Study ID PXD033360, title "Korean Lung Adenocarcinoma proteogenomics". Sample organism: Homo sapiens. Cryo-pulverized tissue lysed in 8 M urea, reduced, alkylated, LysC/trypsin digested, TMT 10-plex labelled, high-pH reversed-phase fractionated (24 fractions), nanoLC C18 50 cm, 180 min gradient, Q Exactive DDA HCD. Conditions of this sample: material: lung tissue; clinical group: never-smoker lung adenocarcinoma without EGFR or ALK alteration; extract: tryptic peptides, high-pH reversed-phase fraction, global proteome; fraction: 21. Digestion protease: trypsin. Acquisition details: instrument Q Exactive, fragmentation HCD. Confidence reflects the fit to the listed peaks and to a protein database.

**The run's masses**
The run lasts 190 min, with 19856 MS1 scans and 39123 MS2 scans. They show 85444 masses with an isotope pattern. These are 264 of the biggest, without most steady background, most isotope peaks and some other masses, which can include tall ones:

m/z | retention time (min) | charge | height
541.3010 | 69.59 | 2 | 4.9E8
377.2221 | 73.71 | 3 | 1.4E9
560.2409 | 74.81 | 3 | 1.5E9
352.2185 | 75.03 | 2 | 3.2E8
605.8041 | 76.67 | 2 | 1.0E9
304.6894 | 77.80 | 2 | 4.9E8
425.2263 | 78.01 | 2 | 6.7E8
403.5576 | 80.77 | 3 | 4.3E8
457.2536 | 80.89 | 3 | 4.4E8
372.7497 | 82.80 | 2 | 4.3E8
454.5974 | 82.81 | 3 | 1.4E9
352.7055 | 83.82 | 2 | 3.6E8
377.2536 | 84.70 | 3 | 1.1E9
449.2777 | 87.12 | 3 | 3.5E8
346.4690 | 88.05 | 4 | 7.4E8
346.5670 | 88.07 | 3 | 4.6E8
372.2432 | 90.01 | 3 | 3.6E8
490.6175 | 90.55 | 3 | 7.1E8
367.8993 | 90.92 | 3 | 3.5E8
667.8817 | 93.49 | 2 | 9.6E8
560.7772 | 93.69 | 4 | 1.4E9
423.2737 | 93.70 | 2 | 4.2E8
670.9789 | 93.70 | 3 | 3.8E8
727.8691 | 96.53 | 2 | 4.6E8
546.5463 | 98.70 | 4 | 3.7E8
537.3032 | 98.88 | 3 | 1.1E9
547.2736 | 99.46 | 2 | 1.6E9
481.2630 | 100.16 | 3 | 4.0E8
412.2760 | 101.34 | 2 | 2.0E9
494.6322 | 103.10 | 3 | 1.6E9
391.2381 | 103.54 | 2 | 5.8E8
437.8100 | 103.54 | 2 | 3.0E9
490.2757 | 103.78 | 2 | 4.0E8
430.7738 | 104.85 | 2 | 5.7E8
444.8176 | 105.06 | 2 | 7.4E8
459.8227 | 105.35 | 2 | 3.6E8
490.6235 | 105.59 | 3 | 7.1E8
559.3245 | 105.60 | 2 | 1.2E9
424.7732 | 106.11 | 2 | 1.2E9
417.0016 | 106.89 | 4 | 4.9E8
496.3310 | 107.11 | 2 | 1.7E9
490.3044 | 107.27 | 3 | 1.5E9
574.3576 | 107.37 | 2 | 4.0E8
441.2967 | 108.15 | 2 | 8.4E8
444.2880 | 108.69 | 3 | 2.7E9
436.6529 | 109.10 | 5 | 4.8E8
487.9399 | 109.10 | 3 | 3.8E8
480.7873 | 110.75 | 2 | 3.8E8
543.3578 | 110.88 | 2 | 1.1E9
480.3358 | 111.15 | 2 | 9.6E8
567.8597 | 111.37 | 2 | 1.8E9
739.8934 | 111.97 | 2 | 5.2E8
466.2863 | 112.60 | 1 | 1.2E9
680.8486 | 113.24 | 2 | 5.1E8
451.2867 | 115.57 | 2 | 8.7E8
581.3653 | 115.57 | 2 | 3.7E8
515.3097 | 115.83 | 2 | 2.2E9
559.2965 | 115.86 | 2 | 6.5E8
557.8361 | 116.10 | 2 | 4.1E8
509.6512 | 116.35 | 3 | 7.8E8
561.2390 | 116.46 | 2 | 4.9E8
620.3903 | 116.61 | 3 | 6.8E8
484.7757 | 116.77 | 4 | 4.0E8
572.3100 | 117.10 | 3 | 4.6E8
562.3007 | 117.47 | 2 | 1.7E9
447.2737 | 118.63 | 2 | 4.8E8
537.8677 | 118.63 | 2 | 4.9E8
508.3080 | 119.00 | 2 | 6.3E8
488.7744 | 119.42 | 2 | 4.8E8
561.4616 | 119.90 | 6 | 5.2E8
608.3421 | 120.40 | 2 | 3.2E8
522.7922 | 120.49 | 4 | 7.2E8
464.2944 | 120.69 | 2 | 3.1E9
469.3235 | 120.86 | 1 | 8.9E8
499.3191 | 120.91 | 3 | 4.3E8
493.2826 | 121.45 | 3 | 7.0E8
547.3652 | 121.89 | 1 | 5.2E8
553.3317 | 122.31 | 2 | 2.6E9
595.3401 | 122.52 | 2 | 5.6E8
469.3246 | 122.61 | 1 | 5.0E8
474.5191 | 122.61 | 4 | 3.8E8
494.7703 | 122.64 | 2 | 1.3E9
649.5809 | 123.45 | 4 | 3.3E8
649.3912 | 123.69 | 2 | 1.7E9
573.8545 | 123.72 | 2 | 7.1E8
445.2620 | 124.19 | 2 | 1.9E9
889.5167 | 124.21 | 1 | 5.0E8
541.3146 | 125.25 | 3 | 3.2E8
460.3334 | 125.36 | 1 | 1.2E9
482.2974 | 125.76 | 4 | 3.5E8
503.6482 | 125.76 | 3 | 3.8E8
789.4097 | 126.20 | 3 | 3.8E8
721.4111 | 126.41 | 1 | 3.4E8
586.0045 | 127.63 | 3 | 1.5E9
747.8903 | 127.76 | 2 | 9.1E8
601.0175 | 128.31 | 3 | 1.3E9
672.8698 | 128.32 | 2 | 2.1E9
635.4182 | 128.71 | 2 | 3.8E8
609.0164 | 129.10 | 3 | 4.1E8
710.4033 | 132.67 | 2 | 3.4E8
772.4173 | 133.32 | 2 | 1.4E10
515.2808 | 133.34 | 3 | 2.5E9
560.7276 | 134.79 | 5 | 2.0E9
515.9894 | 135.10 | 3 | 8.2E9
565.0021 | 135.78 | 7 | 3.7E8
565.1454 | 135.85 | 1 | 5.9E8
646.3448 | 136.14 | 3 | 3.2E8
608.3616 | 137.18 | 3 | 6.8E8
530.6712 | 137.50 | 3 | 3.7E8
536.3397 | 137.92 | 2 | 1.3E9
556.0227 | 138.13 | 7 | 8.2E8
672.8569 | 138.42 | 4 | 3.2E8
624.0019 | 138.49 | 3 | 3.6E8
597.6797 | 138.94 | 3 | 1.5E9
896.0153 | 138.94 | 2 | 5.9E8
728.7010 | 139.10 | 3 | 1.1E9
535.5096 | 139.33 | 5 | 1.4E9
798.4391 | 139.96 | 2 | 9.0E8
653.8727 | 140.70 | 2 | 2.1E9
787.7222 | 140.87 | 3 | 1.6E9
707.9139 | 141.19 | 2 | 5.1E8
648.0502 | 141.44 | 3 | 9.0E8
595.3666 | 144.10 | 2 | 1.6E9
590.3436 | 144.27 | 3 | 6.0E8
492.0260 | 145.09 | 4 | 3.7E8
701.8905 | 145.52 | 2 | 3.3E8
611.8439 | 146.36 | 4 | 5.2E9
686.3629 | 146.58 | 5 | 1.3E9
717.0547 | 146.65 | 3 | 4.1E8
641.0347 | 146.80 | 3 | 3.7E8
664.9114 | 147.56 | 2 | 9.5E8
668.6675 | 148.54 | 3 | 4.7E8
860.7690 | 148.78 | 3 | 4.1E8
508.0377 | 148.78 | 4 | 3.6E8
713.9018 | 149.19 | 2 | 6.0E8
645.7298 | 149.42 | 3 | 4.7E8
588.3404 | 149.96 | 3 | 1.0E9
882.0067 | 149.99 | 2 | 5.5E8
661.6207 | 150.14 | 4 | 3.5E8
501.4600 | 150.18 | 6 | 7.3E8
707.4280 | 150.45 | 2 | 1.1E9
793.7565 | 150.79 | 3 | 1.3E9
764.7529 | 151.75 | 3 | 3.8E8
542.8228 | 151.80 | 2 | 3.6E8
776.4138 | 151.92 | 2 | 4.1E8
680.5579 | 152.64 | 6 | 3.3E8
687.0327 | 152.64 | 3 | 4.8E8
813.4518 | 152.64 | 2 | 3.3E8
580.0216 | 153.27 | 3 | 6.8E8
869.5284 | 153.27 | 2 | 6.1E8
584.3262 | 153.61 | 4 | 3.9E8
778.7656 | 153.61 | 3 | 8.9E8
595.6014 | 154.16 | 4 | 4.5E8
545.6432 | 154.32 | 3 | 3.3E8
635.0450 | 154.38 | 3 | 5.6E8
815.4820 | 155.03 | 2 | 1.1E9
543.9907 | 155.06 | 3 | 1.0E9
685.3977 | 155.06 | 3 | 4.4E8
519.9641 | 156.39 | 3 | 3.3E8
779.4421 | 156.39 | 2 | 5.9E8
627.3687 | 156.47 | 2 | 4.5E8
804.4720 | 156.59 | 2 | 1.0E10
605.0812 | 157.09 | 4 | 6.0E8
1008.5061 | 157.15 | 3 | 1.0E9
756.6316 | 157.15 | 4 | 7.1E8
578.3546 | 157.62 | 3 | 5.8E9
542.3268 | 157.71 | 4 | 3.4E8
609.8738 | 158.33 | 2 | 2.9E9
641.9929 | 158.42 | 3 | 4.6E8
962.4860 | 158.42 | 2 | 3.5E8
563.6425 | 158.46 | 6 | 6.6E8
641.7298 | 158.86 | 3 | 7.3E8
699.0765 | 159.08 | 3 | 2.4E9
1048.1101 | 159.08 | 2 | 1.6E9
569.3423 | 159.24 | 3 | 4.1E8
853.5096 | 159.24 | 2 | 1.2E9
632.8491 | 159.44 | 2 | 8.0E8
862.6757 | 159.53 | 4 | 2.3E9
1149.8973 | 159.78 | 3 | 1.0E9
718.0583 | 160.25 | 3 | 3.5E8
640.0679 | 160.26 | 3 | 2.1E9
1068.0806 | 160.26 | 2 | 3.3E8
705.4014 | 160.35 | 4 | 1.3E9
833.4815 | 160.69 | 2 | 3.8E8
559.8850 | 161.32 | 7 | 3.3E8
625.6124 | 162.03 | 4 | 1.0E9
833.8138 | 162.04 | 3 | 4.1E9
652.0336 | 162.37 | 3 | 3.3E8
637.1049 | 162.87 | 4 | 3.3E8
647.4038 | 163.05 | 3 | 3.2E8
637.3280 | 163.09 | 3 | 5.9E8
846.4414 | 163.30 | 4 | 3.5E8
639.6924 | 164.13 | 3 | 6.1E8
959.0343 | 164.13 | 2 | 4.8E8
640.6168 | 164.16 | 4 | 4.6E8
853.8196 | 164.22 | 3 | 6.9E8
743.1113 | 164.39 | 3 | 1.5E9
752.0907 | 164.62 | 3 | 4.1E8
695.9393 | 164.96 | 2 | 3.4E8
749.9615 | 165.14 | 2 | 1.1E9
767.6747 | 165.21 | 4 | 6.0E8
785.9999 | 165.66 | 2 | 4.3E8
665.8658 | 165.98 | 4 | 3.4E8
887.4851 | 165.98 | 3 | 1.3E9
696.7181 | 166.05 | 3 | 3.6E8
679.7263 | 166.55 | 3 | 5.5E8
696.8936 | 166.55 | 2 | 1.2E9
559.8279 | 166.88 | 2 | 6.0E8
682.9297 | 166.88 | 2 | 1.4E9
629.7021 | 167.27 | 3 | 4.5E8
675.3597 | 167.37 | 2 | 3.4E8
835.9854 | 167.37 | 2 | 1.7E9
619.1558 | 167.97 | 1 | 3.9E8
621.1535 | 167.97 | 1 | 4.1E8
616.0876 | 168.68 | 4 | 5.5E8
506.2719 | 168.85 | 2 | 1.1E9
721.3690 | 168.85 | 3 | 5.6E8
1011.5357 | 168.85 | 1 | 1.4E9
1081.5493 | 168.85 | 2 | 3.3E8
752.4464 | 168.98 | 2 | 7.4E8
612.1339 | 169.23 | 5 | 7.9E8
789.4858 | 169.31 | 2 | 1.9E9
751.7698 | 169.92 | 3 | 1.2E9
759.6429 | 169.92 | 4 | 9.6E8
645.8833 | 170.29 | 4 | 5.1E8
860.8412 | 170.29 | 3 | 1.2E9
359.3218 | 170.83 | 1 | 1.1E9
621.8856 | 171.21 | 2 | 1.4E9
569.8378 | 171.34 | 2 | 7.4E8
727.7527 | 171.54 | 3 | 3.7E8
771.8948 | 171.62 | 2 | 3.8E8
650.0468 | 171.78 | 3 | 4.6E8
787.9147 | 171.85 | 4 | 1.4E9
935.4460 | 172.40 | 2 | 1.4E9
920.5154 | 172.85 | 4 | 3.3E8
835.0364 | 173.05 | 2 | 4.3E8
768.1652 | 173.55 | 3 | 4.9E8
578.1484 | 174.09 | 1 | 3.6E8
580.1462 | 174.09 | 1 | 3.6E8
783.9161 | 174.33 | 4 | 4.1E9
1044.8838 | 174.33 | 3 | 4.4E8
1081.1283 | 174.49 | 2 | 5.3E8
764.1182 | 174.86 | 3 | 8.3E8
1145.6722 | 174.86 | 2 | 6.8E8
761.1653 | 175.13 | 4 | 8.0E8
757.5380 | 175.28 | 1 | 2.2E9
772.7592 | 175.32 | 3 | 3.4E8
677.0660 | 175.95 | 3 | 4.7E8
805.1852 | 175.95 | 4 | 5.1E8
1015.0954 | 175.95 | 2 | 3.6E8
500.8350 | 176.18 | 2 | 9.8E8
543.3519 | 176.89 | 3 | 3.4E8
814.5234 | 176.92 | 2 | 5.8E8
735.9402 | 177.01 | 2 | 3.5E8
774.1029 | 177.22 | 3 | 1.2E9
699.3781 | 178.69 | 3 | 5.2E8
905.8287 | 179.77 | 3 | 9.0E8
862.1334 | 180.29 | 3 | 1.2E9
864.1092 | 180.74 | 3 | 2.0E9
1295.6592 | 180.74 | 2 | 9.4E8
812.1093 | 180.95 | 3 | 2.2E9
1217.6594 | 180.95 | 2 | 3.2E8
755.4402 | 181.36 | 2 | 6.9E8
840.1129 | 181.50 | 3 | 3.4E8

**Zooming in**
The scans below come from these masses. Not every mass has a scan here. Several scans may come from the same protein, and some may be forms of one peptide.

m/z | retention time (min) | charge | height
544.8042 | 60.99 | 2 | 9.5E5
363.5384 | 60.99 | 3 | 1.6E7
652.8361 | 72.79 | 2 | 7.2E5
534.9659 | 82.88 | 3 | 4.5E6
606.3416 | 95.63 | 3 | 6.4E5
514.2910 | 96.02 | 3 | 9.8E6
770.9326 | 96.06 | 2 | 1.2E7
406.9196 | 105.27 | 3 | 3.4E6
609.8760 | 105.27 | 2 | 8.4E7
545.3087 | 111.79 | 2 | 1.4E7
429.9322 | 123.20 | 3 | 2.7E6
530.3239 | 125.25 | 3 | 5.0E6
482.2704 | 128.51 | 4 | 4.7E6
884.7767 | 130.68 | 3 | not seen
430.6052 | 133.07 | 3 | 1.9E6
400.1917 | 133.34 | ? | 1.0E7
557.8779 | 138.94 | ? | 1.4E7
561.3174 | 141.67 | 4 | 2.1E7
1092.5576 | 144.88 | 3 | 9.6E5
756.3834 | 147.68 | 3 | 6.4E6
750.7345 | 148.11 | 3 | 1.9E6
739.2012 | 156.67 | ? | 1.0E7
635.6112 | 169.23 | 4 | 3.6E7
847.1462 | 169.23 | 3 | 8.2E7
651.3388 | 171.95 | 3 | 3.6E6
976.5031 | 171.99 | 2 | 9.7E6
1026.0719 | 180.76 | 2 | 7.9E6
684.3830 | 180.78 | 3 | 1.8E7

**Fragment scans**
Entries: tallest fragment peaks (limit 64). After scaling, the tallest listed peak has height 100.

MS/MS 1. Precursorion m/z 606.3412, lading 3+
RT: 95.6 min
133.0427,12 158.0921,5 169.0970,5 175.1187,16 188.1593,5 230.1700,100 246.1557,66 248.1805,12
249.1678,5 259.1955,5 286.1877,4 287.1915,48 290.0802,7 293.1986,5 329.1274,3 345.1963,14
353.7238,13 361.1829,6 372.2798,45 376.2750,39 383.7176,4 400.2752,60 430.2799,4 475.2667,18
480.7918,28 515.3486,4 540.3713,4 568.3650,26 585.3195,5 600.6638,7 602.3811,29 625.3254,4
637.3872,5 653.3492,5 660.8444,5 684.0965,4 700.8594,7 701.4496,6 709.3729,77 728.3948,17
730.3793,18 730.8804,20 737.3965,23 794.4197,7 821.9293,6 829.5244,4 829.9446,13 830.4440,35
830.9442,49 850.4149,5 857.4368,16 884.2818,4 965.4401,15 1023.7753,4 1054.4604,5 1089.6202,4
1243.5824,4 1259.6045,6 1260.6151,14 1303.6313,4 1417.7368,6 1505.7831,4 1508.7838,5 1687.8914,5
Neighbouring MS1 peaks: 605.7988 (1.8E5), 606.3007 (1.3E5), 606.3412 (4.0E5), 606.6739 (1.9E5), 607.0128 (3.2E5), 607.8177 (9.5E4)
Possible sequences:
- (+229.16)-GIPAC(+57.02)EQNVSRK(+229.16) (very high, 99%)
Source protein: A-kinase anchor protein 17A (AKAP17A, Q02040)
Ion assignments: 133.0427 = immonium C(cam), 169.0970 = internal-PA, 230.1700 = intact tag, 259.1955 = a1, 287.1915 = b1, 290.0802 = internal-C(+57.02)E, 329.1274 = internal-PAC(+57.02), 372.2798 = a2, 376.2750 = y1, 400.2752 = b2, 480.7918 = y6²⁺, 515.3486 = y2-NH3, 540.3713 = a4, 568.3650 = b4, 600.6638 = precursor-NH3³⁺, 602.3811 = y3-NH3, 625.3254 = y8²⁺, 660.8444 = y9²⁺, 700.8594 = y10-NH3²⁺, 701.4496 = y4-NH3, 709.3729 = y10²⁺, 728.3948 = b5, 857.4368 = b6, 1089.6202 = y7, 1417.7368 = y10

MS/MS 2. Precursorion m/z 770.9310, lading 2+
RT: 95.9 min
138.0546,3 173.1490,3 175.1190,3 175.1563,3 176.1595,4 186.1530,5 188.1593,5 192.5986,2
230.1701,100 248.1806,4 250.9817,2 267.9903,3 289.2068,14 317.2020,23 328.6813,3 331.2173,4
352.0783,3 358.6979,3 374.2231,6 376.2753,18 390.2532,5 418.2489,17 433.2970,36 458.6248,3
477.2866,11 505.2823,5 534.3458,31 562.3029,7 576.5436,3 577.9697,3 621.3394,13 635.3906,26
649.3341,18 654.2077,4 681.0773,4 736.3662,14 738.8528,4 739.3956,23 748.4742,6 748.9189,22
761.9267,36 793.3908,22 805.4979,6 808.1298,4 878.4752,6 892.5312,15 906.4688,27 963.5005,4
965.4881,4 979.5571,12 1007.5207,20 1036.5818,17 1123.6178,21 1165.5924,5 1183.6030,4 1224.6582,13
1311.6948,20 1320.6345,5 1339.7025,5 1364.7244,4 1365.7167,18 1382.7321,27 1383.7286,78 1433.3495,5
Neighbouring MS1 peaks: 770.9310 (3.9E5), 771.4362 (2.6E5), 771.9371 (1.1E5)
Possible sequences:
- (+229.16)-STSGSSGLTTGK(+229.16) (very high, 99%)
Source protein: MICOS complex subunit MIC60 (IMMT, Q16891)
Ion assignments: 230.1701 = intact tag, 289.2068 = a1, 317.2020 = b1, 376.2753 = y1, 390.2532 = a2, 418.2489 = b2, 433.2970 = y2, 477.2866 = a3, 505.2823 = b3, 534.3458 = y3, 562.3029 = b4, 621.3394 = a5, 635.3906 = y4, 649.3341 = b5, 736.3662 = b6, 748.4742 = y5, 761.9267 = precursor-H2O²⁺, 793.3908 = b7, 805.4979 = y6, 878.4752 = a8, 892.5312 = y7, 906.4688 = b8, 979.5571 = y8, 1007.5207 = b9, 1036.5818 = y9, 1123.6178 = y10, 1165.5924 = b11, 1224.6582 = y11

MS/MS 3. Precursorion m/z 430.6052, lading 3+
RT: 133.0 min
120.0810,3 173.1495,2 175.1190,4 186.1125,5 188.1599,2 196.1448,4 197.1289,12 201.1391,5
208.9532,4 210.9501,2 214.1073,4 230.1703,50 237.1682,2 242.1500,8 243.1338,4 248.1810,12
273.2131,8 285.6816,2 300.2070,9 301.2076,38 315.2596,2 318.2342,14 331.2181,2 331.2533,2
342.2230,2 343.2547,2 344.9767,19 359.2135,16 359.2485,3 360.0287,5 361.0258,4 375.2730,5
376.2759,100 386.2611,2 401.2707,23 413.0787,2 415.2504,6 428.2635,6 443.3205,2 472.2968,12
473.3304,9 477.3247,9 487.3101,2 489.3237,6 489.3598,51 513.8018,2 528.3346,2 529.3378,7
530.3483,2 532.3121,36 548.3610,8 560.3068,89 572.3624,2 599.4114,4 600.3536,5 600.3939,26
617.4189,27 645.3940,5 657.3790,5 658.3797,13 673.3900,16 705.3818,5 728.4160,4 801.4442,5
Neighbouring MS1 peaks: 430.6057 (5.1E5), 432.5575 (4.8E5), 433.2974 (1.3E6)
Possible sequences:
- (+229.16)-AQMIQIK(+229.16) (high, 90%)
Source protein: Antiviral innate immune response effector IFIT1 (IFIT1, P09914) (or a close relative)
Ion assignments: 230.1703 = intact tag, 242.1500 = internal-IQ, 273.2131 = a1, 301.2076 = b1, 359.2485 = y1-NH3, 376.2759 = y1, 401.2707 = a2, 489.3598 = y2, 532.3121 = a3, 560.3068 = b3, 599.4114 = y3-H2O, 600.3939 = y3-NH3, 617.4189 = y3, 645.3940 = a4, 673.3900 = b4, 801.4442 = b5

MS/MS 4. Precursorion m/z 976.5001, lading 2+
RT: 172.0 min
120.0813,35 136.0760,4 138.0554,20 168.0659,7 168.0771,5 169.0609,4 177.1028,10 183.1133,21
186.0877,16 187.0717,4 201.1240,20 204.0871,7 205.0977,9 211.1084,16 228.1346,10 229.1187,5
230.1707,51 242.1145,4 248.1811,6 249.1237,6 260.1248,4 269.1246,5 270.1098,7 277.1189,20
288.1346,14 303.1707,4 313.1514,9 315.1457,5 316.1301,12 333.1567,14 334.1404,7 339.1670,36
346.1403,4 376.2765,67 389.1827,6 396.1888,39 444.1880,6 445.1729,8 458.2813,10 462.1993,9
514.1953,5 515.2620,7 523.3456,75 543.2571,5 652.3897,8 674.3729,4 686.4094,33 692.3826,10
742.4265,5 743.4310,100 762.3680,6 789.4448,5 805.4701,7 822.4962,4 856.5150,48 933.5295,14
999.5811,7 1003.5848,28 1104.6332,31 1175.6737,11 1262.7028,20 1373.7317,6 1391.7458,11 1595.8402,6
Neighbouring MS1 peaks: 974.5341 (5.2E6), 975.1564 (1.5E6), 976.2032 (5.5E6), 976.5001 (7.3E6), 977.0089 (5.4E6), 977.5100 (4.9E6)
Possible sequences:
- EVQGFESATFLGYFK(+229.16) (very high, 99%)
Source protein: Gelsolin (GSN, P06396)
Ion assignments: 120.0813 = immonium F, 136.0760 = immonium Y, 177.1028 = internal-GF-CO, 186.0877 = internal-QG, 201.1240 = a2, 205.0977 = internal-GF, 211.1084 = b2-H2O, 228.1346 = internal-VQ, 229.1187 = b2, 230.1707 = intact tag, 242.1145 = internal-SAT-H2O, 249.1237 = internal-TF, 260.1248 = internal-SAT, 277.1189 = internal-FE, 316.1301 = internal-GFE-H2O, 333.1567 = internal-QGF, 334.1404 = internal-GFE, 339.1670 = b3-H2O, 376.2765 = y1, 396.1888 = b4-H2O, 462.1993 = internal-QGFE, 523.3456 = y2, 543.2571 = b5-H2O, 686.4094 = y3, 743.4310 = y4, 856.5150 = y5, 1003.5848 = y6, 1104.6332 = y7, 1175.6737 = y8, 1262.7028 = y9, 1373.7317 = y10-H2O, 1391.7458 = y10, 1595.8402 = y12

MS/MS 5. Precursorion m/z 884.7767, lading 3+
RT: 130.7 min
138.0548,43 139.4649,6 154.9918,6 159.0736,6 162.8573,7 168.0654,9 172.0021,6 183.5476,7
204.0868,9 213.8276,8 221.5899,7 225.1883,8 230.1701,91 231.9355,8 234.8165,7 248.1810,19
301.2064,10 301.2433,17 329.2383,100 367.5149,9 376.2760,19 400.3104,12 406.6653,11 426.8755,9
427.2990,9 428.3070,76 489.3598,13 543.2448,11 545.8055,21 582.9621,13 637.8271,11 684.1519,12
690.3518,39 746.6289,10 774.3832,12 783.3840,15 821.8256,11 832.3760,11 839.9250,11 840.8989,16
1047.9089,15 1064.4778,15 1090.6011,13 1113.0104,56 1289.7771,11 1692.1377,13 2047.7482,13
Possible sequences:
- (+229.16)-VVPGQFDDADSSDSENRDLK(+229.16) (high, 90%)
Source protein: Serine/threonine-protein kinase RIO1 (RIOK1, Q9BRS2)
Ion assignments: 230.1701 = intact tag, 301.2433 = a1, 329.2383 = b1, 376.2760 = y1, 400.3104 = a2, 428.3070 = b2, 489.3598 = y2, 545.8055 = y7²⁺, 637.8271 = y9-H2O²⁺, 690.3518 = y10²⁺, 774.3832 = y12-H2O²⁺, 783.3840 = y12²⁺, 832.3760 = y13-NH3²⁺, 840.8989 = y13²⁺, 1064.4778 = y17²⁺, 1090.6011 = y7, 1113.0104 = y18²⁺

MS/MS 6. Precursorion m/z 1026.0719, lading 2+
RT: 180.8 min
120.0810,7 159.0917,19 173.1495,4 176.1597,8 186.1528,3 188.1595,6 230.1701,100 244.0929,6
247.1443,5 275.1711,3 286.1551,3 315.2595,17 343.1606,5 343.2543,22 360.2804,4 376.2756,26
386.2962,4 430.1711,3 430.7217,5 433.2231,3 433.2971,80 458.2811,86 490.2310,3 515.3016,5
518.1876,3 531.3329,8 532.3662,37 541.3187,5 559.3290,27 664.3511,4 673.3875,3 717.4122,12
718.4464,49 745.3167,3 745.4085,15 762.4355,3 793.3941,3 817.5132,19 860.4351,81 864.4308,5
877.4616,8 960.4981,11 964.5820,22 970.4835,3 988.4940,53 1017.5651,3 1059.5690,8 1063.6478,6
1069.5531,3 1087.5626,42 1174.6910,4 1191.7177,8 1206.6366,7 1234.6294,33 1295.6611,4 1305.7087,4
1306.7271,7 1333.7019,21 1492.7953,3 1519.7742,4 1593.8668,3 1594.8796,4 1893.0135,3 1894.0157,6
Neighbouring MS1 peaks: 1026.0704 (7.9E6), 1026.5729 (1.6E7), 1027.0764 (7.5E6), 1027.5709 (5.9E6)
Possible sequences:
- (+229.16)-LDTWDQVFVWVGK(+229.16) (very high, 99%)
Source protein: Gelsolin (GSN, P06396)
Ion assignments: 120.0810 = immonium F, 159.0917 = immonium W, 230.1701 = intact tag, 244.0929 = internal-DQ, 247.1443 = internal-VF, 286.1551 = internal-VW, 315.2595 = a1, 343.1606 = internal-DQV, 343.2543 = b1, 376.2756 = y1, 430.1711 = internal-WDQ, 433.2231 = internal-FVW, 433.2971 = y2, 458.2811 = b2, 490.2310 = internal-DQVF, 518.1876 = internal-DTWD, 531.3329 = a3, 532.3662 = y3, 541.3187 = b3-H2O, 559.3290 = b3, 717.4122 = a4, 718.4464 = y4, 745.4085 = b4, 817.5132 = y5, 860.4351 = b5, 960.4981 = a6, 964.5820 = y6, 970.4835 = b6-H2O, 988.4940 = b6, 1017.5651 = precursor-NH3²⁺, 1059.5690 = a7, 1063.6478 = y7, 1069.5531 = b7-H2O, 1087.5626 = b7, 1174.6910 = y8-NH3, 1191.7177 = y8, 1206.6366 = a8, 1234.6294 = b8, 1305.7087 = a9, 1306.7271 = y9, 1333.7019 = b9, 1519.7742 = b10, 1593.8668 = y11, 1594.8796 = y11 13C

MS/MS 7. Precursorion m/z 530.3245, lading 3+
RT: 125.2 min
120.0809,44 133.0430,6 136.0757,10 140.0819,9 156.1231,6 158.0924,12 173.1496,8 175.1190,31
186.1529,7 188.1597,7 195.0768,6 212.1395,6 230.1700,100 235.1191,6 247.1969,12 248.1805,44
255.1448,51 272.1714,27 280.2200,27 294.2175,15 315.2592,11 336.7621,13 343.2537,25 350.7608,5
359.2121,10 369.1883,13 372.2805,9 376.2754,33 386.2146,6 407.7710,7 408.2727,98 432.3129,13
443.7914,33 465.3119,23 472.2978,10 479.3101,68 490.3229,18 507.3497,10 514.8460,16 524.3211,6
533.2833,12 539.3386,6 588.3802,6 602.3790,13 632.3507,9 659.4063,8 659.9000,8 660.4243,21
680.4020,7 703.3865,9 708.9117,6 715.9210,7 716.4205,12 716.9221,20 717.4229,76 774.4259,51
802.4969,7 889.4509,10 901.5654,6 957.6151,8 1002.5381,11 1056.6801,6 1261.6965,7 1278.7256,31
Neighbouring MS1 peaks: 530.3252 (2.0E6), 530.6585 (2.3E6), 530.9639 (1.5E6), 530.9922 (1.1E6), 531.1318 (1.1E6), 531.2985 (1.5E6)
Possible sequences:
- (+229.16)-K(+229.16)IDAAVFNPR (very high, 99%)
Source protein: Macrophage metalloelastase (MMP12, P39900)
Ion assignments: 120.0809 = immonium F, 158.0924 = y1-NH3, 175.1190 = y1, 230.1700 = intact tag, 255.1448 = y2-NH3, 272.1714 = y2, 294.2175 = b1²⁺, 350.7608 = b2²⁺, 369.1883 = y3-NH3, 386.2146 = y3, 408.2727 = b3²⁺, 443.7914 = b4²⁺, 479.3101 = b5²⁺, 524.3211 = precursor-H2O³⁺, 533.2833 = y4, 602.3790 = b7²⁺, 632.3507 = y5, 659.4063 = b8²⁺, 703.3865 = y6, 774.4259 = y7, 889.4509 = y8, 957.6151 = b5, 1002.5381 = y9, 1056.6801 = b6

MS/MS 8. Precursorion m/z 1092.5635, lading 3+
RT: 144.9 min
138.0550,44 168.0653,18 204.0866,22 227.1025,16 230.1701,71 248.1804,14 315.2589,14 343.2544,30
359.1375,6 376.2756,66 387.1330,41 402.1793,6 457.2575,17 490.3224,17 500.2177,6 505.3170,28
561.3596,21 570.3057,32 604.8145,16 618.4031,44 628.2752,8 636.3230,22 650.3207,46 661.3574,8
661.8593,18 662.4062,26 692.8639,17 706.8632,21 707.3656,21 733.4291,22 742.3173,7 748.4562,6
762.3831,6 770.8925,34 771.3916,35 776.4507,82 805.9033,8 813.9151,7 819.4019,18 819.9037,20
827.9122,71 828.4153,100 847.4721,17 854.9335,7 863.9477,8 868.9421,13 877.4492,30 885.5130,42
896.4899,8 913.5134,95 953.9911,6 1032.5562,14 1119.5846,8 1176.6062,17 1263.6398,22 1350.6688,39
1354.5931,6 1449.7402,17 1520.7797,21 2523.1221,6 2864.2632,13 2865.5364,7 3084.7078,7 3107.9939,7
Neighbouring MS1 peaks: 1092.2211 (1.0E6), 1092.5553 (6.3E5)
Possible sequences:
- (+229.16)-LFATNHPEC(+57.02)LQNVAVSSGSGQNDLEK(+229.16) at M+2 (very high, 99%)
Source protein: GMP reductase 1 (GMPR, P36959)
Ion assignments: 227.1025 = internal-PE, 230.1701 = intact tag, 315.2589 = a1, 343.2544 = b1, 376.2756 = y1, 387.1330 = internal-PEC(+57.02), 402.1793 = internal-C(+57.02)LQ, 457.2575 = b6²⁺, 490.3224 = b2, 500.2177 = internal-PEC(+57.02)L, 505.3170 = y2, 561.3596 = b3, 570.3057 = b8²⁺, 618.4031 = y3, 628.2752 = internal-PEC(+57.02)LQ, 650.3207 = b9²⁺, 662.4062 = b4, 706.8632 = b10²⁺, 707.3656 = b10²⁺ 13C, 733.4291 = y4, 742.3173 = internal-PEC(+57.02)LQN, 748.4562 = a5, 762.3831 = b11-NH3²⁺, 770.8925 = b11²⁺, 771.3916 = b11²⁺ 13C, 776.4507 = b5, 819.4019 = b12-NH3²⁺, 819.9037 = b12-NH3²⁺ 13C, 827.9122 = b12²⁺, 828.4153 = b12²⁺ 13C, 847.4721 = y5, 868.9421 = b13-NH3²⁺, 877.4492 = b13²⁺, 885.5130 = a6, 896.4899 = b6-NH3, 913.5134 = b6, 953.9911 = b15-NH3²⁺, 1032.5562 = y7, 1119.5846 = y8, 1176.6062 = y9, 1263.6398 = y10, 1350.6688 = y11, 1449.7402 = y12, 1520.7797 = y13

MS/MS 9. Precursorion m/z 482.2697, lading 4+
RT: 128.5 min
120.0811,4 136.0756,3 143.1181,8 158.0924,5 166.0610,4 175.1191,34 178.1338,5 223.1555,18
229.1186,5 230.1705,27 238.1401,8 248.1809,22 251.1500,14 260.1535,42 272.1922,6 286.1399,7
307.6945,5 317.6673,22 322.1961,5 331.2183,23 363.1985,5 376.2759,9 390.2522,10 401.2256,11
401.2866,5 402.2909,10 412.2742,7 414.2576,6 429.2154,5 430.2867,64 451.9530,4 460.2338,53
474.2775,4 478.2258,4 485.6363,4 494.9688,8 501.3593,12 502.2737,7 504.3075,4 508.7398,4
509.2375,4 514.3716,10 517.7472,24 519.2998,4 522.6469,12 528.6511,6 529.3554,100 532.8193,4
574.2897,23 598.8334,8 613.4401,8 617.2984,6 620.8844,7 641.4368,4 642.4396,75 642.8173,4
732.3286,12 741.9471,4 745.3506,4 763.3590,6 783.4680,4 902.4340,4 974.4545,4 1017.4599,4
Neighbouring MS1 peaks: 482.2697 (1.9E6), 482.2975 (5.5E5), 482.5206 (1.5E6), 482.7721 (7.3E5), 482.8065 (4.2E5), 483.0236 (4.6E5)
Possible sequences:
- (+229.16)-TVVLHIDGLDDTSRR (very high, 99%)
Source protein: Armadillo repeat-containing protein 1 (ARMC1, Q9NVT9)
Ion assignments: 158.0924 = y1-NH3, 175.1191 = y1, 229.1186 = internal-ID, 230.1705 = intact tag, 251.1500 = y4-H2O²⁺, 260.1535 = y4²⁺, 286.1399 = internal-IDG, 317.6673 = y5²⁺, 331.2183 = b1, 390.2522 = b5²⁺, 401.2256 = y3-NH3, 402.2909 = a2, 412.2742 = b2-H2O, 430.2867 = b2, 460.2338 = y8²⁺, 501.3593 = a3, 502.2737 = y4-NH3, 504.3075 = b7²⁺, 508.7398 = y9-H2O²⁺, 509.2375 = y9-NH3²⁺, 517.7472 = y9²⁺, 519.2998 = y4, 529.3554 = b3, 532.8193 = b8²⁺, 574.2897 = y10²⁺, 617.2984 = y5-NH3, 642.4396 = b4, 642.8173 = y11²⁺, 732.3286 = y6-NH3, 902.4340 = y8-NH3, 1017.4599 = y9-NH3

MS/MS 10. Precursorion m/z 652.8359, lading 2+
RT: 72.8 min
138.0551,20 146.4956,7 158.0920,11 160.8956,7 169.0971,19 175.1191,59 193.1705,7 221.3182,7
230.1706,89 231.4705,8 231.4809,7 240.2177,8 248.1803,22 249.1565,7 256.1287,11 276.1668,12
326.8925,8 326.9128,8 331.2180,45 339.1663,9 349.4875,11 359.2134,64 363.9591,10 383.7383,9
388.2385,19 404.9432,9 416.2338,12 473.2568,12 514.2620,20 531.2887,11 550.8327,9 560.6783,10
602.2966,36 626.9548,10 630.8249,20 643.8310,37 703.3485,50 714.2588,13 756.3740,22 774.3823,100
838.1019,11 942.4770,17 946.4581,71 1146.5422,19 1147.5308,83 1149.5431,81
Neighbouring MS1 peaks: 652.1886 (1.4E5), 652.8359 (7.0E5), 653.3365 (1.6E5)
Possible sequences:
- (+229.16)-EGGQ(+0.98)TAPASTR (very high, 99%)
Source protein: Gelsolin (GSN, P06396)
Ion assignments: 158.0920 = y1-NH3, 169.0971 = internal-AP, 175.1191 = y1, 230.1706 = intact tag, 256.1287 = internal-PAS, 276.1668 = y2, 331.2180 = a1, 359.2134 = b1, 388.2385 = a2, 416.2338 = b2, 473.2568 = b3, 514.2620 = y5-NH3, 531.2887 = y5, 602.2966 = b4, 643.8310 = precursor-H2O²⁺, 703.3485 = b5, 756.3740 = b6-H2O, 774.3823 = b6, 942.4770 = b8, 946.4581 = y10

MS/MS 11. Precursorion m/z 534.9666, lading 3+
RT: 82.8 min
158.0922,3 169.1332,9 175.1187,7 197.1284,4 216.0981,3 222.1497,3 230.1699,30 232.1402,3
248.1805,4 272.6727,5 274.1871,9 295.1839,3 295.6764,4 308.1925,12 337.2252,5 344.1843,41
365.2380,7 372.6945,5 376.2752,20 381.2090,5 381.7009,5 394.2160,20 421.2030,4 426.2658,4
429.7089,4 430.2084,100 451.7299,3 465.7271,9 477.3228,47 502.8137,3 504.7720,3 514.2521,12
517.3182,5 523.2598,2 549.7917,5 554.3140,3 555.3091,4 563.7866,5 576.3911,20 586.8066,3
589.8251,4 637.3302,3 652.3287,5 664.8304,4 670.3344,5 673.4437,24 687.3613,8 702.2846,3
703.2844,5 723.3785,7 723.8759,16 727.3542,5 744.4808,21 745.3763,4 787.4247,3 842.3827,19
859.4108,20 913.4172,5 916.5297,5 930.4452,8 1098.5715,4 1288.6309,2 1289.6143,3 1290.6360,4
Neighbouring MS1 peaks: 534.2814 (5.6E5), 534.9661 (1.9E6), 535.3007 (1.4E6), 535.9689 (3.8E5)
Possible sequences:
- (+229.16)-GREDGDAPVTK(+229.16) (very high, 99%)
Source protein: DIS3-like exonuclease 2 (DIS3L2, Q8IYB7)
Ion assignments: 169.1332 = internal-PV-CO, 197.1284 = internal-PV, 222.1497 = b2²⁺, 230.1699 = intact tag, 337.2252 = y4²⁺, 344.1843 = b4²⁺, 372.6945 = b5²⁺, 376.2752 = y1, 421.2030 = b6-H2O²⁺, 426.2658 = b2-NH3, 430.2084 = b6²⁺, 465.7271 = b7²⁺, 477.3228 = y2, 514.2521 = b8²⁺, 555.3091 = b3-NH3, 563.7866 = b9²⁺, 576.3911 = y3, 670.3344 = b4-NH3, 673.4437 = y4, 687.3613 = b4, 727.3542 = b5-NH3, 744.4808 = y5, 842.3827 = b6-NH3, 859.4108 = b6, 913.4172 = b7-NH3, 916.5297 = y7, 930.4452 = b7

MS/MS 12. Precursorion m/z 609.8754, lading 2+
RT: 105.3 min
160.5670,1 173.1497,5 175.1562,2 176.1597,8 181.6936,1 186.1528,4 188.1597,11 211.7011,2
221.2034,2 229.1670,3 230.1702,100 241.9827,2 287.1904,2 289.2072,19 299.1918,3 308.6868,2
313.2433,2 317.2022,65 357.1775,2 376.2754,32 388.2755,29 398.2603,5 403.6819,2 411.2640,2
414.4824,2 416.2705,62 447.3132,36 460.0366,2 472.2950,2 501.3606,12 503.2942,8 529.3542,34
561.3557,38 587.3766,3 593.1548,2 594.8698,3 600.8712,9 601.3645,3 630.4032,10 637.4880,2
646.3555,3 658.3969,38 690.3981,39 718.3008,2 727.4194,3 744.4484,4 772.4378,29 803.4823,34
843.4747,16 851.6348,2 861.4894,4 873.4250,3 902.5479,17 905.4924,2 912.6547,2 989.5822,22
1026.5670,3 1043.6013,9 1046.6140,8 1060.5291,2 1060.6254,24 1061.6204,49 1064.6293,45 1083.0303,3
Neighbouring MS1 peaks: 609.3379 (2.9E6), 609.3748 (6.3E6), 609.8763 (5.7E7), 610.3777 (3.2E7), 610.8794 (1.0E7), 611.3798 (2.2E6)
Possible sequences:
- (+229.16)-SVIENAK(+229.16) (high, 95%)
Source protein: MICOS complex subunit MIC60 (IMMT, Q16891) (or a close relative)
Ion assignments: 230.1702 = intact tag, 289.2072 = a1, 317.2022 = b1, 357.1775 = internal-IEN, 376.2754 = y1, 388.2755 = a2, 398.2603 = b2-H2O, 416.2705 = b2, 447.3132 = y2, 501.3606 = a3, 529.3542 = b3, 561.3557 = y3, 600.8712 = precursor-H2O²⁺, 601.3645 = precursor-NH3²⁺, 630.4032 = a4, 658.3969 = b4, 690.3981 = y4, 744.4484 = a5, 772.4378 = b5, 803.4823 = y5, 843.4747 = b6, 902.5479 = y6

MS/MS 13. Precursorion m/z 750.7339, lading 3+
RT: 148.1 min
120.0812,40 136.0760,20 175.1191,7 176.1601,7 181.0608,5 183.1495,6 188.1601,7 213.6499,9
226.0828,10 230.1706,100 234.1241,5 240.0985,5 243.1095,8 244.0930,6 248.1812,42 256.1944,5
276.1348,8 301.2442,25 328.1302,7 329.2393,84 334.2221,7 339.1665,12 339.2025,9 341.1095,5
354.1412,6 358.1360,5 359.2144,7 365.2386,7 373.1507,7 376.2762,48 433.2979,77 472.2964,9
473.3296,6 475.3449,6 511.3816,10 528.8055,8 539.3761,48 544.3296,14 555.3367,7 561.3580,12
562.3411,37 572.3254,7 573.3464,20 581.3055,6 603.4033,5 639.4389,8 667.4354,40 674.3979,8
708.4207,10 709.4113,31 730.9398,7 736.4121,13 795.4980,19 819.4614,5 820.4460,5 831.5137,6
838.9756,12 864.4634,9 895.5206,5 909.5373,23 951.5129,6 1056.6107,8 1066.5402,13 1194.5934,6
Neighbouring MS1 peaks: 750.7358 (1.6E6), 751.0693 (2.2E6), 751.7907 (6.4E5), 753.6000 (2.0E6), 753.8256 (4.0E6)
Possible sequences: none found

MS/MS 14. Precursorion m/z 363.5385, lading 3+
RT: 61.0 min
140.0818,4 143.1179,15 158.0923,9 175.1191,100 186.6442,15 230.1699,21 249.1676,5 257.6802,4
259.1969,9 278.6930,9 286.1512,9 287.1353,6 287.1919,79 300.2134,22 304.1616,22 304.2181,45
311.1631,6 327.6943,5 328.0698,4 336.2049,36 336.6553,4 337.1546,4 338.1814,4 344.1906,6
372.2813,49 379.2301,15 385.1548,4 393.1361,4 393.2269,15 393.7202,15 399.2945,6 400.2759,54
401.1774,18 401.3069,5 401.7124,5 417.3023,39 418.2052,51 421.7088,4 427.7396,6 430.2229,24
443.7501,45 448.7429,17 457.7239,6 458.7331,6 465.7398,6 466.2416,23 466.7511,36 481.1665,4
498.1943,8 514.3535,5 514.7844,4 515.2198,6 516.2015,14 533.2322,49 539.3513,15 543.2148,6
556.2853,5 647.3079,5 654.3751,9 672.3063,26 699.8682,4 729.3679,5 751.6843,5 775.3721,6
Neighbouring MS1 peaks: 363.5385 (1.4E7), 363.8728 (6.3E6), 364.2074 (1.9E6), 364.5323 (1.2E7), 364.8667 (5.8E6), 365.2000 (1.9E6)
Possible sequences:
- (+229.16)-GIRDNER (very high, 99%)
Source protein: Gelsolin (GSN, P06396)
Ion assignments: 158.0923 = y1-NH3, 175.1191 = y1, 230.1699 = intact tag, 259.1969 = a1, 278.6930 = b3²⁺, 286.1512 = y2-H2O, 287.1353 = y2-NH3, 287.1919 = b1, 304.1616 = y2, 327.6943 = b4-NH3²⁺, 336.2049 = b4²⁺, 336.6553 = y5-NH3²⁺, 372.2813 = a2, 393.2269 = b5²⁺, 400.2759 = b2, 401.1774 = y3-NH3, 401.7124 = y6²⁺, 418.2052 = y3, 448.7429 = b6-H2O²⁺, 515.2198 = y4-H2O, 516.2015 = y4-NH3, 533.2322 = y4, 539.3513 = b3-NH3, 654.3751 = b4-NH3, 672.3063 = y5-NH3

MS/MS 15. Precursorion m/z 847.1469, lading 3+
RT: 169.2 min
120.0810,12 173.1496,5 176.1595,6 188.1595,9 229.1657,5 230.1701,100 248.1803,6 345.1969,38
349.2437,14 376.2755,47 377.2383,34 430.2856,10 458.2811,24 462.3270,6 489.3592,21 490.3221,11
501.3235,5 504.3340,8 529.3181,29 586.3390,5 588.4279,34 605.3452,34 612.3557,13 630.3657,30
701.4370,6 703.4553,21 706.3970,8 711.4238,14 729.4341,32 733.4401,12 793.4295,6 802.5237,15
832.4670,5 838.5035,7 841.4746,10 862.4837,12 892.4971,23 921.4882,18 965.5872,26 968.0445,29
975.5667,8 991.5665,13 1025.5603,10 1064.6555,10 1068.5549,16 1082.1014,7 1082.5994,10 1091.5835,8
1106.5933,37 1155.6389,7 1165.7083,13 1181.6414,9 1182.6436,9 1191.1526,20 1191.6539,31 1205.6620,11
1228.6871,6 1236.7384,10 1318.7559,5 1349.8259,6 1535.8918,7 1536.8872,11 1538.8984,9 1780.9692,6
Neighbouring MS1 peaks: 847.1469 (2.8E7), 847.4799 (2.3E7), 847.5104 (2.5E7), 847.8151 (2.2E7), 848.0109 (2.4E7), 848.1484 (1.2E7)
Possible sequences:
- (+229.16)-FIDTSQFILNRLEQTQK(+229.16) (very high, 99%)
Source protein: Mitochondrial import inner membrane translocase subunit Tim8 A (TIMM8A, O60220)
Ion assignments: 120.0810 = immonium F, 230.1701 = intact tag, 349.2437 = a1, 376.2755 = y1, 377.2383 = b1, 462.3270 = a2, 490.3221 = b2, 504.3340 = y2, 605.3452 = b3, 706.3970 = b4, 733.4401 = y4, 793.4295 = b5, 841.4746 = precursor-NH3³⁺, 862.4837 = y5, 921.4882 = b6, 975.5667 = y6, 1025.5603 = y15²⁺, 1068.5549 = b7, 1082.1014 = y16²⁺, 1082.5994 = y16²⁺ 13C, 1181.6414 = b8, 1182.6436 = b8 13C, 1228.6871 = y8-NH3

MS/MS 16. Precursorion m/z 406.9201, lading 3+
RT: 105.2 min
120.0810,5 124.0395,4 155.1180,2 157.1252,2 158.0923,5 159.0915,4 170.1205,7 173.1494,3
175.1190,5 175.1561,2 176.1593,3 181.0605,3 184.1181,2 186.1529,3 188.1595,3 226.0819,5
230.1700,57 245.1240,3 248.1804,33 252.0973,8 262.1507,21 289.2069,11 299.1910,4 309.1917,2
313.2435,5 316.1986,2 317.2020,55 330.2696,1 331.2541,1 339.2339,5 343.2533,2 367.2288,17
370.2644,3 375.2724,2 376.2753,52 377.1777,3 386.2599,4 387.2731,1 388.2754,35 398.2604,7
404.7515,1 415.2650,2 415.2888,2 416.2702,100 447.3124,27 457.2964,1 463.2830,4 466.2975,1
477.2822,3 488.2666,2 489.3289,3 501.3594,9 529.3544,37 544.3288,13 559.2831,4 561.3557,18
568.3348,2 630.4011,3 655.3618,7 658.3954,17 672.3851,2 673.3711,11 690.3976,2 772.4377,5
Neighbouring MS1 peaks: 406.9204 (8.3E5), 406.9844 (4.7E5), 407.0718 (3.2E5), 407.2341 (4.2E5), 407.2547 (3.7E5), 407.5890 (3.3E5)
Same neutral mass as scan 12, at another charge and at about the same time. Recurring here: that scan's b2, b3, b4, b5, y1, y2, y3 and y4.
Possible sequences:
- (+229.16)-SVIENAK(+229.16) (high, 95%)
Source protein: MICOS complex subunit MIC60 (IMMT, Q16891) (or a close relative)
Ion assignments: 230.1700 = intact tag, 289.2069 = a1, 317.2020 = b1, 376.2753 = y1, 388.2754 = a2, 398.2604 = b2-H2O, 416.2702 = b2, 447.3124 = y2, 501.3594 = a3, 529.3544 = b3, 544.3288 = y3-NH3, 561.3557 = y3, 630.4011 = a4, 658.3954 = b4, 672.3851 = y4-H2O, 673.3711 = y4-NH3, 690.3976 = y4, 772.4377 = b5

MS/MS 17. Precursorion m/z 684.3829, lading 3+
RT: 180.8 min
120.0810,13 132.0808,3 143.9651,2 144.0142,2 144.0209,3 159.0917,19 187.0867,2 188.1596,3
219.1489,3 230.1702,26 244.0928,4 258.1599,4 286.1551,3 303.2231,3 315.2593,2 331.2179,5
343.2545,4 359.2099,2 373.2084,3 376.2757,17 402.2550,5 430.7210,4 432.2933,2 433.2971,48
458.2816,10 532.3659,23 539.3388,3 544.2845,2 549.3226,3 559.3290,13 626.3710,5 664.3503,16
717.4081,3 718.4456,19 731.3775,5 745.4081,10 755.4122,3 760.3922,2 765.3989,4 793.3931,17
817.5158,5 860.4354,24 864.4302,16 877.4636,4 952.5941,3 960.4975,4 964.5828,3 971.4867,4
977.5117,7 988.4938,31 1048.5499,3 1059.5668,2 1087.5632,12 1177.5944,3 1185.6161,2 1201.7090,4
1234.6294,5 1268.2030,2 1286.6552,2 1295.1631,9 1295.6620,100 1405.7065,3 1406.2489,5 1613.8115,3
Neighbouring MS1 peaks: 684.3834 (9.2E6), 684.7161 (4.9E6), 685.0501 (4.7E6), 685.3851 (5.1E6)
Same neutral mass as scan 6, at another charge and at about the same time. Recurring here: scan 6's b7, b8, y1, y2, y3, y4, y5 and y6.
Possible sequences:
- (+229.16)-LDTWDQVFVWVGK(+229.16) (very high, 99%)
Source protein: Gelsolin (GSN, P06396)
Ion assignments: 120.0810 = immonium F, 159.0917 = immonium W, 230.1702 = intact tag, 244.0928 = internal-DQ, 258.1599 = internal-VW-CO, 286.1551 = internal-VW, 315.2593 = a1, 343.2545 = b1, 376.2757 = y1, 433.2971 = y2, 458.2816 = b2, 532.3659 = y3, 559.3290 = b3, 718.4456 = y4, 745.4081 = b4, 817.5158 = y5, 860.4354 = b5, 960.4975 = a6, 964.5828 = y6, 988.4938 = b6, 1059.5668 = a7, 1087.5632 = b7, 1234.6294 = b8

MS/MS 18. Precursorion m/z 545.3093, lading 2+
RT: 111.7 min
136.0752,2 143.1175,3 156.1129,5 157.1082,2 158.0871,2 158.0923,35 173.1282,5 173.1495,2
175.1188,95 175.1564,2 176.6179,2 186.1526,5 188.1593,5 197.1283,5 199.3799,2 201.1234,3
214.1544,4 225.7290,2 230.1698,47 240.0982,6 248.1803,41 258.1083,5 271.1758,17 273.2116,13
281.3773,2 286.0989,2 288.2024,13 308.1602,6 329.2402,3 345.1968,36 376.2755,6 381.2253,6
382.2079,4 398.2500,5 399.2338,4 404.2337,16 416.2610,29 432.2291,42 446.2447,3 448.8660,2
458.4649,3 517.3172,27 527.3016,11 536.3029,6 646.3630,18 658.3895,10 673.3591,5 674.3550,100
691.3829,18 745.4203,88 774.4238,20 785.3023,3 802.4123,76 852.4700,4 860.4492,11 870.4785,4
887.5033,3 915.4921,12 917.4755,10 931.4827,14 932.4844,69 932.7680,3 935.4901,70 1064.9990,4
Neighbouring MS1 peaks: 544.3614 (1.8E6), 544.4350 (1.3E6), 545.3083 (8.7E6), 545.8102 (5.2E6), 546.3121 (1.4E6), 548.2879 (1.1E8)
Possible sequences:
- (+229.16)-DSLEQLR (high, 90%)
Source protein: Antiviral innate immune response effector IFIT1 (IFIT1, P09914)
Ion assignments: 157.1082 = y1-H2O, 158.0923 = y1-NH3, 173.1282 = internal-SL-CO, 175.1188 = y1, 201.1234 = internal-SL, 230.1698 = intact tag, 240.0982 = internal-EQ-H2O, 258.1083 = internal-EQ, 271.1758 = y2-NH3, 288.2024 = y2, 345.1968 = b1, 398.2500 = y3-H2O, 399.2338 = y3-NH3, 404.2337 = a2, 416.2610 = y3, 432.2291 = b2, 517.3172 = a3, 527.3016 = b3-H2O, 536.3029 = precursor-H2O²⁺, 646.3630 = a4, 658.3895 = y5, 674.3550 = b4, 745.4203 = y6, 774.4238 = a5, 802.4123 = b5, 887.5033 = a6, 915.4921 = b6

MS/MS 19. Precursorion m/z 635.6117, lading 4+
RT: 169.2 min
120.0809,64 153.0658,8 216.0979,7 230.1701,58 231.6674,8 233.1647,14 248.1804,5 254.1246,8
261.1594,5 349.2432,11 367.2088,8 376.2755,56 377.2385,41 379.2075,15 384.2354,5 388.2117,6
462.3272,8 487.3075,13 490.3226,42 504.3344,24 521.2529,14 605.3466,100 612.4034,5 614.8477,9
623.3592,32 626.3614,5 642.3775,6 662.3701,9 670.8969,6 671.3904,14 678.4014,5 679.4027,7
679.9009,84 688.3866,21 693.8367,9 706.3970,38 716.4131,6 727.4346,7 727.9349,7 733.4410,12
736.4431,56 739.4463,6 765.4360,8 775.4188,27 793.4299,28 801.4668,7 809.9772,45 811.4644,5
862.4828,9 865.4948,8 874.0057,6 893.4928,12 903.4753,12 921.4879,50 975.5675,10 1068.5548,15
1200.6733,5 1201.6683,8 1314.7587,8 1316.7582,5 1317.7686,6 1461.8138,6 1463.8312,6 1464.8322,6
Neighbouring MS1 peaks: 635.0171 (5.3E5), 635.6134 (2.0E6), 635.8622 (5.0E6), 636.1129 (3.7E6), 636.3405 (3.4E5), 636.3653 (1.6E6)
Same neutral mass as scan 15, in a different charge state and at about the same time. Shared peaks include that scan's b5, b6, b7, y1, y2, y4, y5 and y6.
Possible sequences:
- (+229.16)-FIDTSQFILNRLEQTQK(+229.16) (very high, 99%)
Source protein: Mitochondrial import inner membrane translocase subunit Tim8 A (TIMM8A, O60220)
Ion assignments: 120.0809 = immonium F, 216.0979 = internal-SQ, 230.1701 = intact tag, 233.1647 = internal-FI-CO, 261.1594 = internal-FI, 349.2432 = a1, 376.2755 = y1, 377.2385 = b1, 384.2354 = internal-LNR, 462.3272 = a2, 487.3075 = y2-NH3, 490.3226 = b2, 504.3344 = y2, 605.3466 = b3, 614.8477 = y8-NH3²⁺, 623.3592 = y8²⁺, 670.8969 = y9-H2O²⁺, 671.3904 = y9-NH3²⁺, 678.4014 = a4, 679.9009 = y9²⁺, 688.3866 = b4-H2O, 706.3970 = b4, 716.4131 = y4-NH3, 727.4346 = y10-H2O²⁺, 727.9349 = y10-NH3²⁺, 733.4410 = y4, 736.4431 = y10²⁺, 765.4360 = a5, 775.4188 = b5-H2O, 793.4299 = b5, 801.4668 = y11-NH3²⁺, 809.9772 = y11²⁺, 862.4828 = y5, 865.4948 = y12-NH3²⁺, 874.0057 = y12²⁺, 893.4928 = a6, 903.4753 = b6-H2O, 921.4879 = b6, 975.5675 = y6, 1068.5548 = b7

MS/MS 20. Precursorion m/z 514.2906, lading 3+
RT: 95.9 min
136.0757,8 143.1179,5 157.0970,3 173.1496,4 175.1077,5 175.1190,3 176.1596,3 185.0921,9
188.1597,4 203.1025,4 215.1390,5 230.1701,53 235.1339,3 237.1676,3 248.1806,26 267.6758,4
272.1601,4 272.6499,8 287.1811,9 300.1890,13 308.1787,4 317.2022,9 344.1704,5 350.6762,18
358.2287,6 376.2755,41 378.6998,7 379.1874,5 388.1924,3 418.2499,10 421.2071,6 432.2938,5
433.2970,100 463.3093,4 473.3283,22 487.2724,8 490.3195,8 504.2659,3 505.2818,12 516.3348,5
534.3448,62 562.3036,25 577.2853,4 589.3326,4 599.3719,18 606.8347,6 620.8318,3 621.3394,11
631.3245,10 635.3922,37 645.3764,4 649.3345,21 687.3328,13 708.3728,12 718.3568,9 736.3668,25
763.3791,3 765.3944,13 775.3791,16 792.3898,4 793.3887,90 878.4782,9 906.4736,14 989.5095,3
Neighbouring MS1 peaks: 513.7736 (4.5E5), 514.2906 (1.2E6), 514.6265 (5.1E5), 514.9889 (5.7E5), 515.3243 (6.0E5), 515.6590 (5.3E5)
The same neutral mass as scan 2, in a different charge state and at about the same time. The peaks in common include that scan's b5, b6, b7, b8, y1, y2, y3 and y4.
Possible sequences:
- (+229.16)-STSGSSGLTTGK(+229.16) (very high, 99%)
Source protein: MICOS complex subunit MIC60 (IMMT, Q16891)
Ion assignments: 175.1077 = internal-TT-CO, 185.0921 = internal-TT-H2O, 203.1025 = internal-TT, 215.1390 = internal-LT, 230.1701 = intact tag, 267.6758 = y3²⁺, 272.1601 = internal-GLT, 317.2022 = b1, 376.2755 = y1, 418.2499 = b2, 433.2970 = y2, 487.2724 = b3-H2O, 505.2818 = b3, 516.3348 = y3-H2O, 534.3448 = y3, 562.3036 = b4, 621.3394 = a5, 631.3245 = b5-H2O, 635.3922 = y4, 649.3345 = b5, 708.3728 = a6, 718.3568 = b6-H2O, 736.3668 = b6, 765.3944 = a7, 775.3791 = b7-H2O, 793.3887 = b7, 878.4782 = a8, 906.4736 = b8, 989.5095 = b9-H2O

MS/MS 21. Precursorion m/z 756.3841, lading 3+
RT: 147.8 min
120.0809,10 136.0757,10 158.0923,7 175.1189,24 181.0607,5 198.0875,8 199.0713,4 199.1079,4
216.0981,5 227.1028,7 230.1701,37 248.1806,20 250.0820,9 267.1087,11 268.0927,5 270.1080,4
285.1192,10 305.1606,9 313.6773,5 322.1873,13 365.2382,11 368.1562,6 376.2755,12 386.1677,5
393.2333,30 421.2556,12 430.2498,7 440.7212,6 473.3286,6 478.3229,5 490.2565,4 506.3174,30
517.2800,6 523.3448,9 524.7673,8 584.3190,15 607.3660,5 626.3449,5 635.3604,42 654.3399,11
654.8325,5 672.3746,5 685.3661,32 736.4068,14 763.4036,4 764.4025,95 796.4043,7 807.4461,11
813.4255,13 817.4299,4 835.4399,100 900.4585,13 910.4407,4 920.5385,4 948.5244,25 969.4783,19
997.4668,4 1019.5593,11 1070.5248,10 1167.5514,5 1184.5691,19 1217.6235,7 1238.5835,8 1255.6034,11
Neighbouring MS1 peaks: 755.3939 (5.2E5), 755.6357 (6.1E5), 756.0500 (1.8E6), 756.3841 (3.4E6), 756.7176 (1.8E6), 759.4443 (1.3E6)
Possible sequences:
- (+229.16)-YIEEALANM(+15.99)SSQTYVFR (high, 90%)
Source protein: Antiviral innate immune response effector IFIT1 (IFIT1, P09914)
Ion assignments: 120.0809 = immonium F, 136.0757 = immonium Y, 158.0923 = y1-NH3, 175.1189 = y1, 198.0875 = internal-SQ-H2O, 216.0981 = internal-SQ, 230.1701 = intact tag, 305.1606 = y2-NH3, 322.1873 = y2, 365.2382 = a1, 393.2333 = b1, 421.2556 = y3, 478.3229 = a2, 506.3174 = b2, 584.3190 = y4, 607.3660 = a3, 635.3604 = b3, 685.3661 = y5, 736.4068 = a4, 764.4025 = b4, 796.4043 = y6-NH3, 807.4461 = a5, 813.4255 = y6, 817.4299 = b5-H2O, 835.4399 = b5, 900.4585 = y7, 948.5244 = b6, 969.4783 = y8-H2O, 1019.5593 = b7, 1070.5248 = y9-CH4SO, 1184.5691 = y10-CH4SO, 1255.6034 = y11-CH4SO

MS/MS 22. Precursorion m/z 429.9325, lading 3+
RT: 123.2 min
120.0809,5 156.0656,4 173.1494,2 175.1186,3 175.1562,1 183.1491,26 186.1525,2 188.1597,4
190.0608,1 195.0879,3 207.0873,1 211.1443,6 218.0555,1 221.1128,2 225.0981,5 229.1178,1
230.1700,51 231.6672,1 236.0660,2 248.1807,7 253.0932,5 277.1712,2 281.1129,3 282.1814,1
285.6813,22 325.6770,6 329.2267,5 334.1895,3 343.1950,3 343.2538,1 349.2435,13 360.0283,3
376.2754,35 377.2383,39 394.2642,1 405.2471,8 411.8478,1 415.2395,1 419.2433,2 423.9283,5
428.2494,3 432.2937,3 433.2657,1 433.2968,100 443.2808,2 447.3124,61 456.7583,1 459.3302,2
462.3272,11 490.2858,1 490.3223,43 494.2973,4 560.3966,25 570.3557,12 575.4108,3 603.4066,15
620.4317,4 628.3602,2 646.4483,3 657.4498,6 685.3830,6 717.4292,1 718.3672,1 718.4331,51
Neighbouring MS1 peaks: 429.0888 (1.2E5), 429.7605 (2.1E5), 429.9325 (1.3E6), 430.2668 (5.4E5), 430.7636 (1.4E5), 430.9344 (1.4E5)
Possible sequences:
- (+229.16)-FILDHGK(+229.16) (very high, 99%)
Source protein: Gelsolin (GSN, P06396)
Ion assignments: 120.0809 = immonium F, 195.0879 = internal-HG, 225.0981 = internal-DH-CO, 229.1178 = internal-LD, 230.1700 = intact tag, 253.0932 = internal-DH, 277.1712 = y3-NH3²⁺, 285.6813 = y3²⁺, 334.1895 = y4-H2O²⁺, 343.1950 = y4²⁺, 349.2435 = a1, 376.2754 = y1, 377.2383 = b1, 419.2433 = b5-H2O²⁺, 423.9283 = precursor-H2O³⁺, 428.2494 = b5²⁺, 433.2968 = y2, 456.7583 = b6²⁺, 462.3272 = a2, 490.3223 = b2, 570.3557 = y3, 575.4108 = a3, 603.4066 = b3, 685.3830 = y4, 718.4331 = b4

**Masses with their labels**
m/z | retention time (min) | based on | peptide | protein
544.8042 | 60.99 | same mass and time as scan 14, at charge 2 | (+229.16)-GIRDNER | GSN
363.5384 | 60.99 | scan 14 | (+229.16)-GIRDNER | GSN
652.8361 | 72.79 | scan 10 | (+229.16)-EGGQ(+0.98)TAPASTR | GSN
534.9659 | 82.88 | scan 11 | (+229.16)-GREDGDAPVTK(+229.16) | DIS3L2
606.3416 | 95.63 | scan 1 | (+229.16)-GIPAC(+57.02)EQNVSRK(+229.16) | AKAP17A
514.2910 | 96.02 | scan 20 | (+229.16)-STSGSSGLTTGK(+229.16) | IMMT
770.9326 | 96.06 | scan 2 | (+229.16)-STSGSSGLTTGK(+229.16) | IMMT
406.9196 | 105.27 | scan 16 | (+229.16)-SVIENAK(+229.16) | IMMT (or a close relative)
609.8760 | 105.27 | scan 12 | (+229.16)-SVIENAK(+229.16) | IMMT (or a close relative)
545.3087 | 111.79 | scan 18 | (+229.16)-DSLEQLR | IFIT1
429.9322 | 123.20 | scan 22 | (+229.16)-FILDHGK(+229.16) | GSN
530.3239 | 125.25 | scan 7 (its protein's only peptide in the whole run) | (+229.16)-K(+229.16)IDAAVFNPR | MMP12 (rests on one peptide)
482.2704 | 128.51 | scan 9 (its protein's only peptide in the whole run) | (+229.16)-TVVLHIDGLDDTSRR | ARMC1 (rests on one peptide)
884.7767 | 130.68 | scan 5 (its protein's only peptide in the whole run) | (+229.16)-VVPGQFDDADSSDSENRDLK(+229.16) | RIOK1 (rests on one peptide)
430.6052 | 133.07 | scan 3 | (+229.16)-AQMIQIK(+229.16) | IFIT1 (or a close relative)
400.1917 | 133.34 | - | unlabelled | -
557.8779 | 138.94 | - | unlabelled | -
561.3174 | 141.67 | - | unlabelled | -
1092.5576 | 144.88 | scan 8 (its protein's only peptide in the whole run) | (+229.16)-LFATNHPEC(+57.02)LQNVAVSSGSGQNDLEK(+229.16) at M+2 | GMPR (rests on one peptide)
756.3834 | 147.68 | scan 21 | (+229.16)-YIEEALANM(+15.99)SSQTYVFR | IFIT1
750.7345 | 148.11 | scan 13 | unlabelled | -
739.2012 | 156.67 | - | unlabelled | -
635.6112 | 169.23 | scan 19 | (+229.16)-FIDTSQFILNRLEQTQK(+229.16) | TIMM8A
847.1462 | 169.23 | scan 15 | (+229.16)-FIDTSQFILNRLEQTQK(+229.16) | TIMM8A
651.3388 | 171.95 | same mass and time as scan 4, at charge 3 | EVQGFESATFLGYFK(+229.16) | GSN
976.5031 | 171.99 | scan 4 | EVQGFESATFLGYFK(+229.16) | GSN
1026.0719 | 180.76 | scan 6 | (+229.16)-LDTWDQVFVWVGK(+229.16) | GSN
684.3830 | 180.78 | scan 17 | (+229.16)-LDTWDQVFVWVGK(+229.16) | GSN

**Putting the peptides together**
- Scans 2, 12, 16 and 20: 2 peptides of MICOS complex subunit MIC60 (IMMT, Q16891). These scans cover residues 34-45 and 307-313 of its 758 residues. 1 of the peptides could also come from a close relative.
- Scans 3, 18 and 21: 3 peptides of Antiviral innate immune response effector IFIT1 (IFIT1, P09914). These scans cover residues 12-18, 239-255 and 297-303 of its 478 residues. 1 of the peptides could also come from a close relative.
- Scans 4, 6, 10, 14, 17 and 22: 5 peptides of Gelsolin (GSN, P06396). These scans cover residues 148-162, 246-252, 332-338, 554-564 and 701-713 of its 782 residues.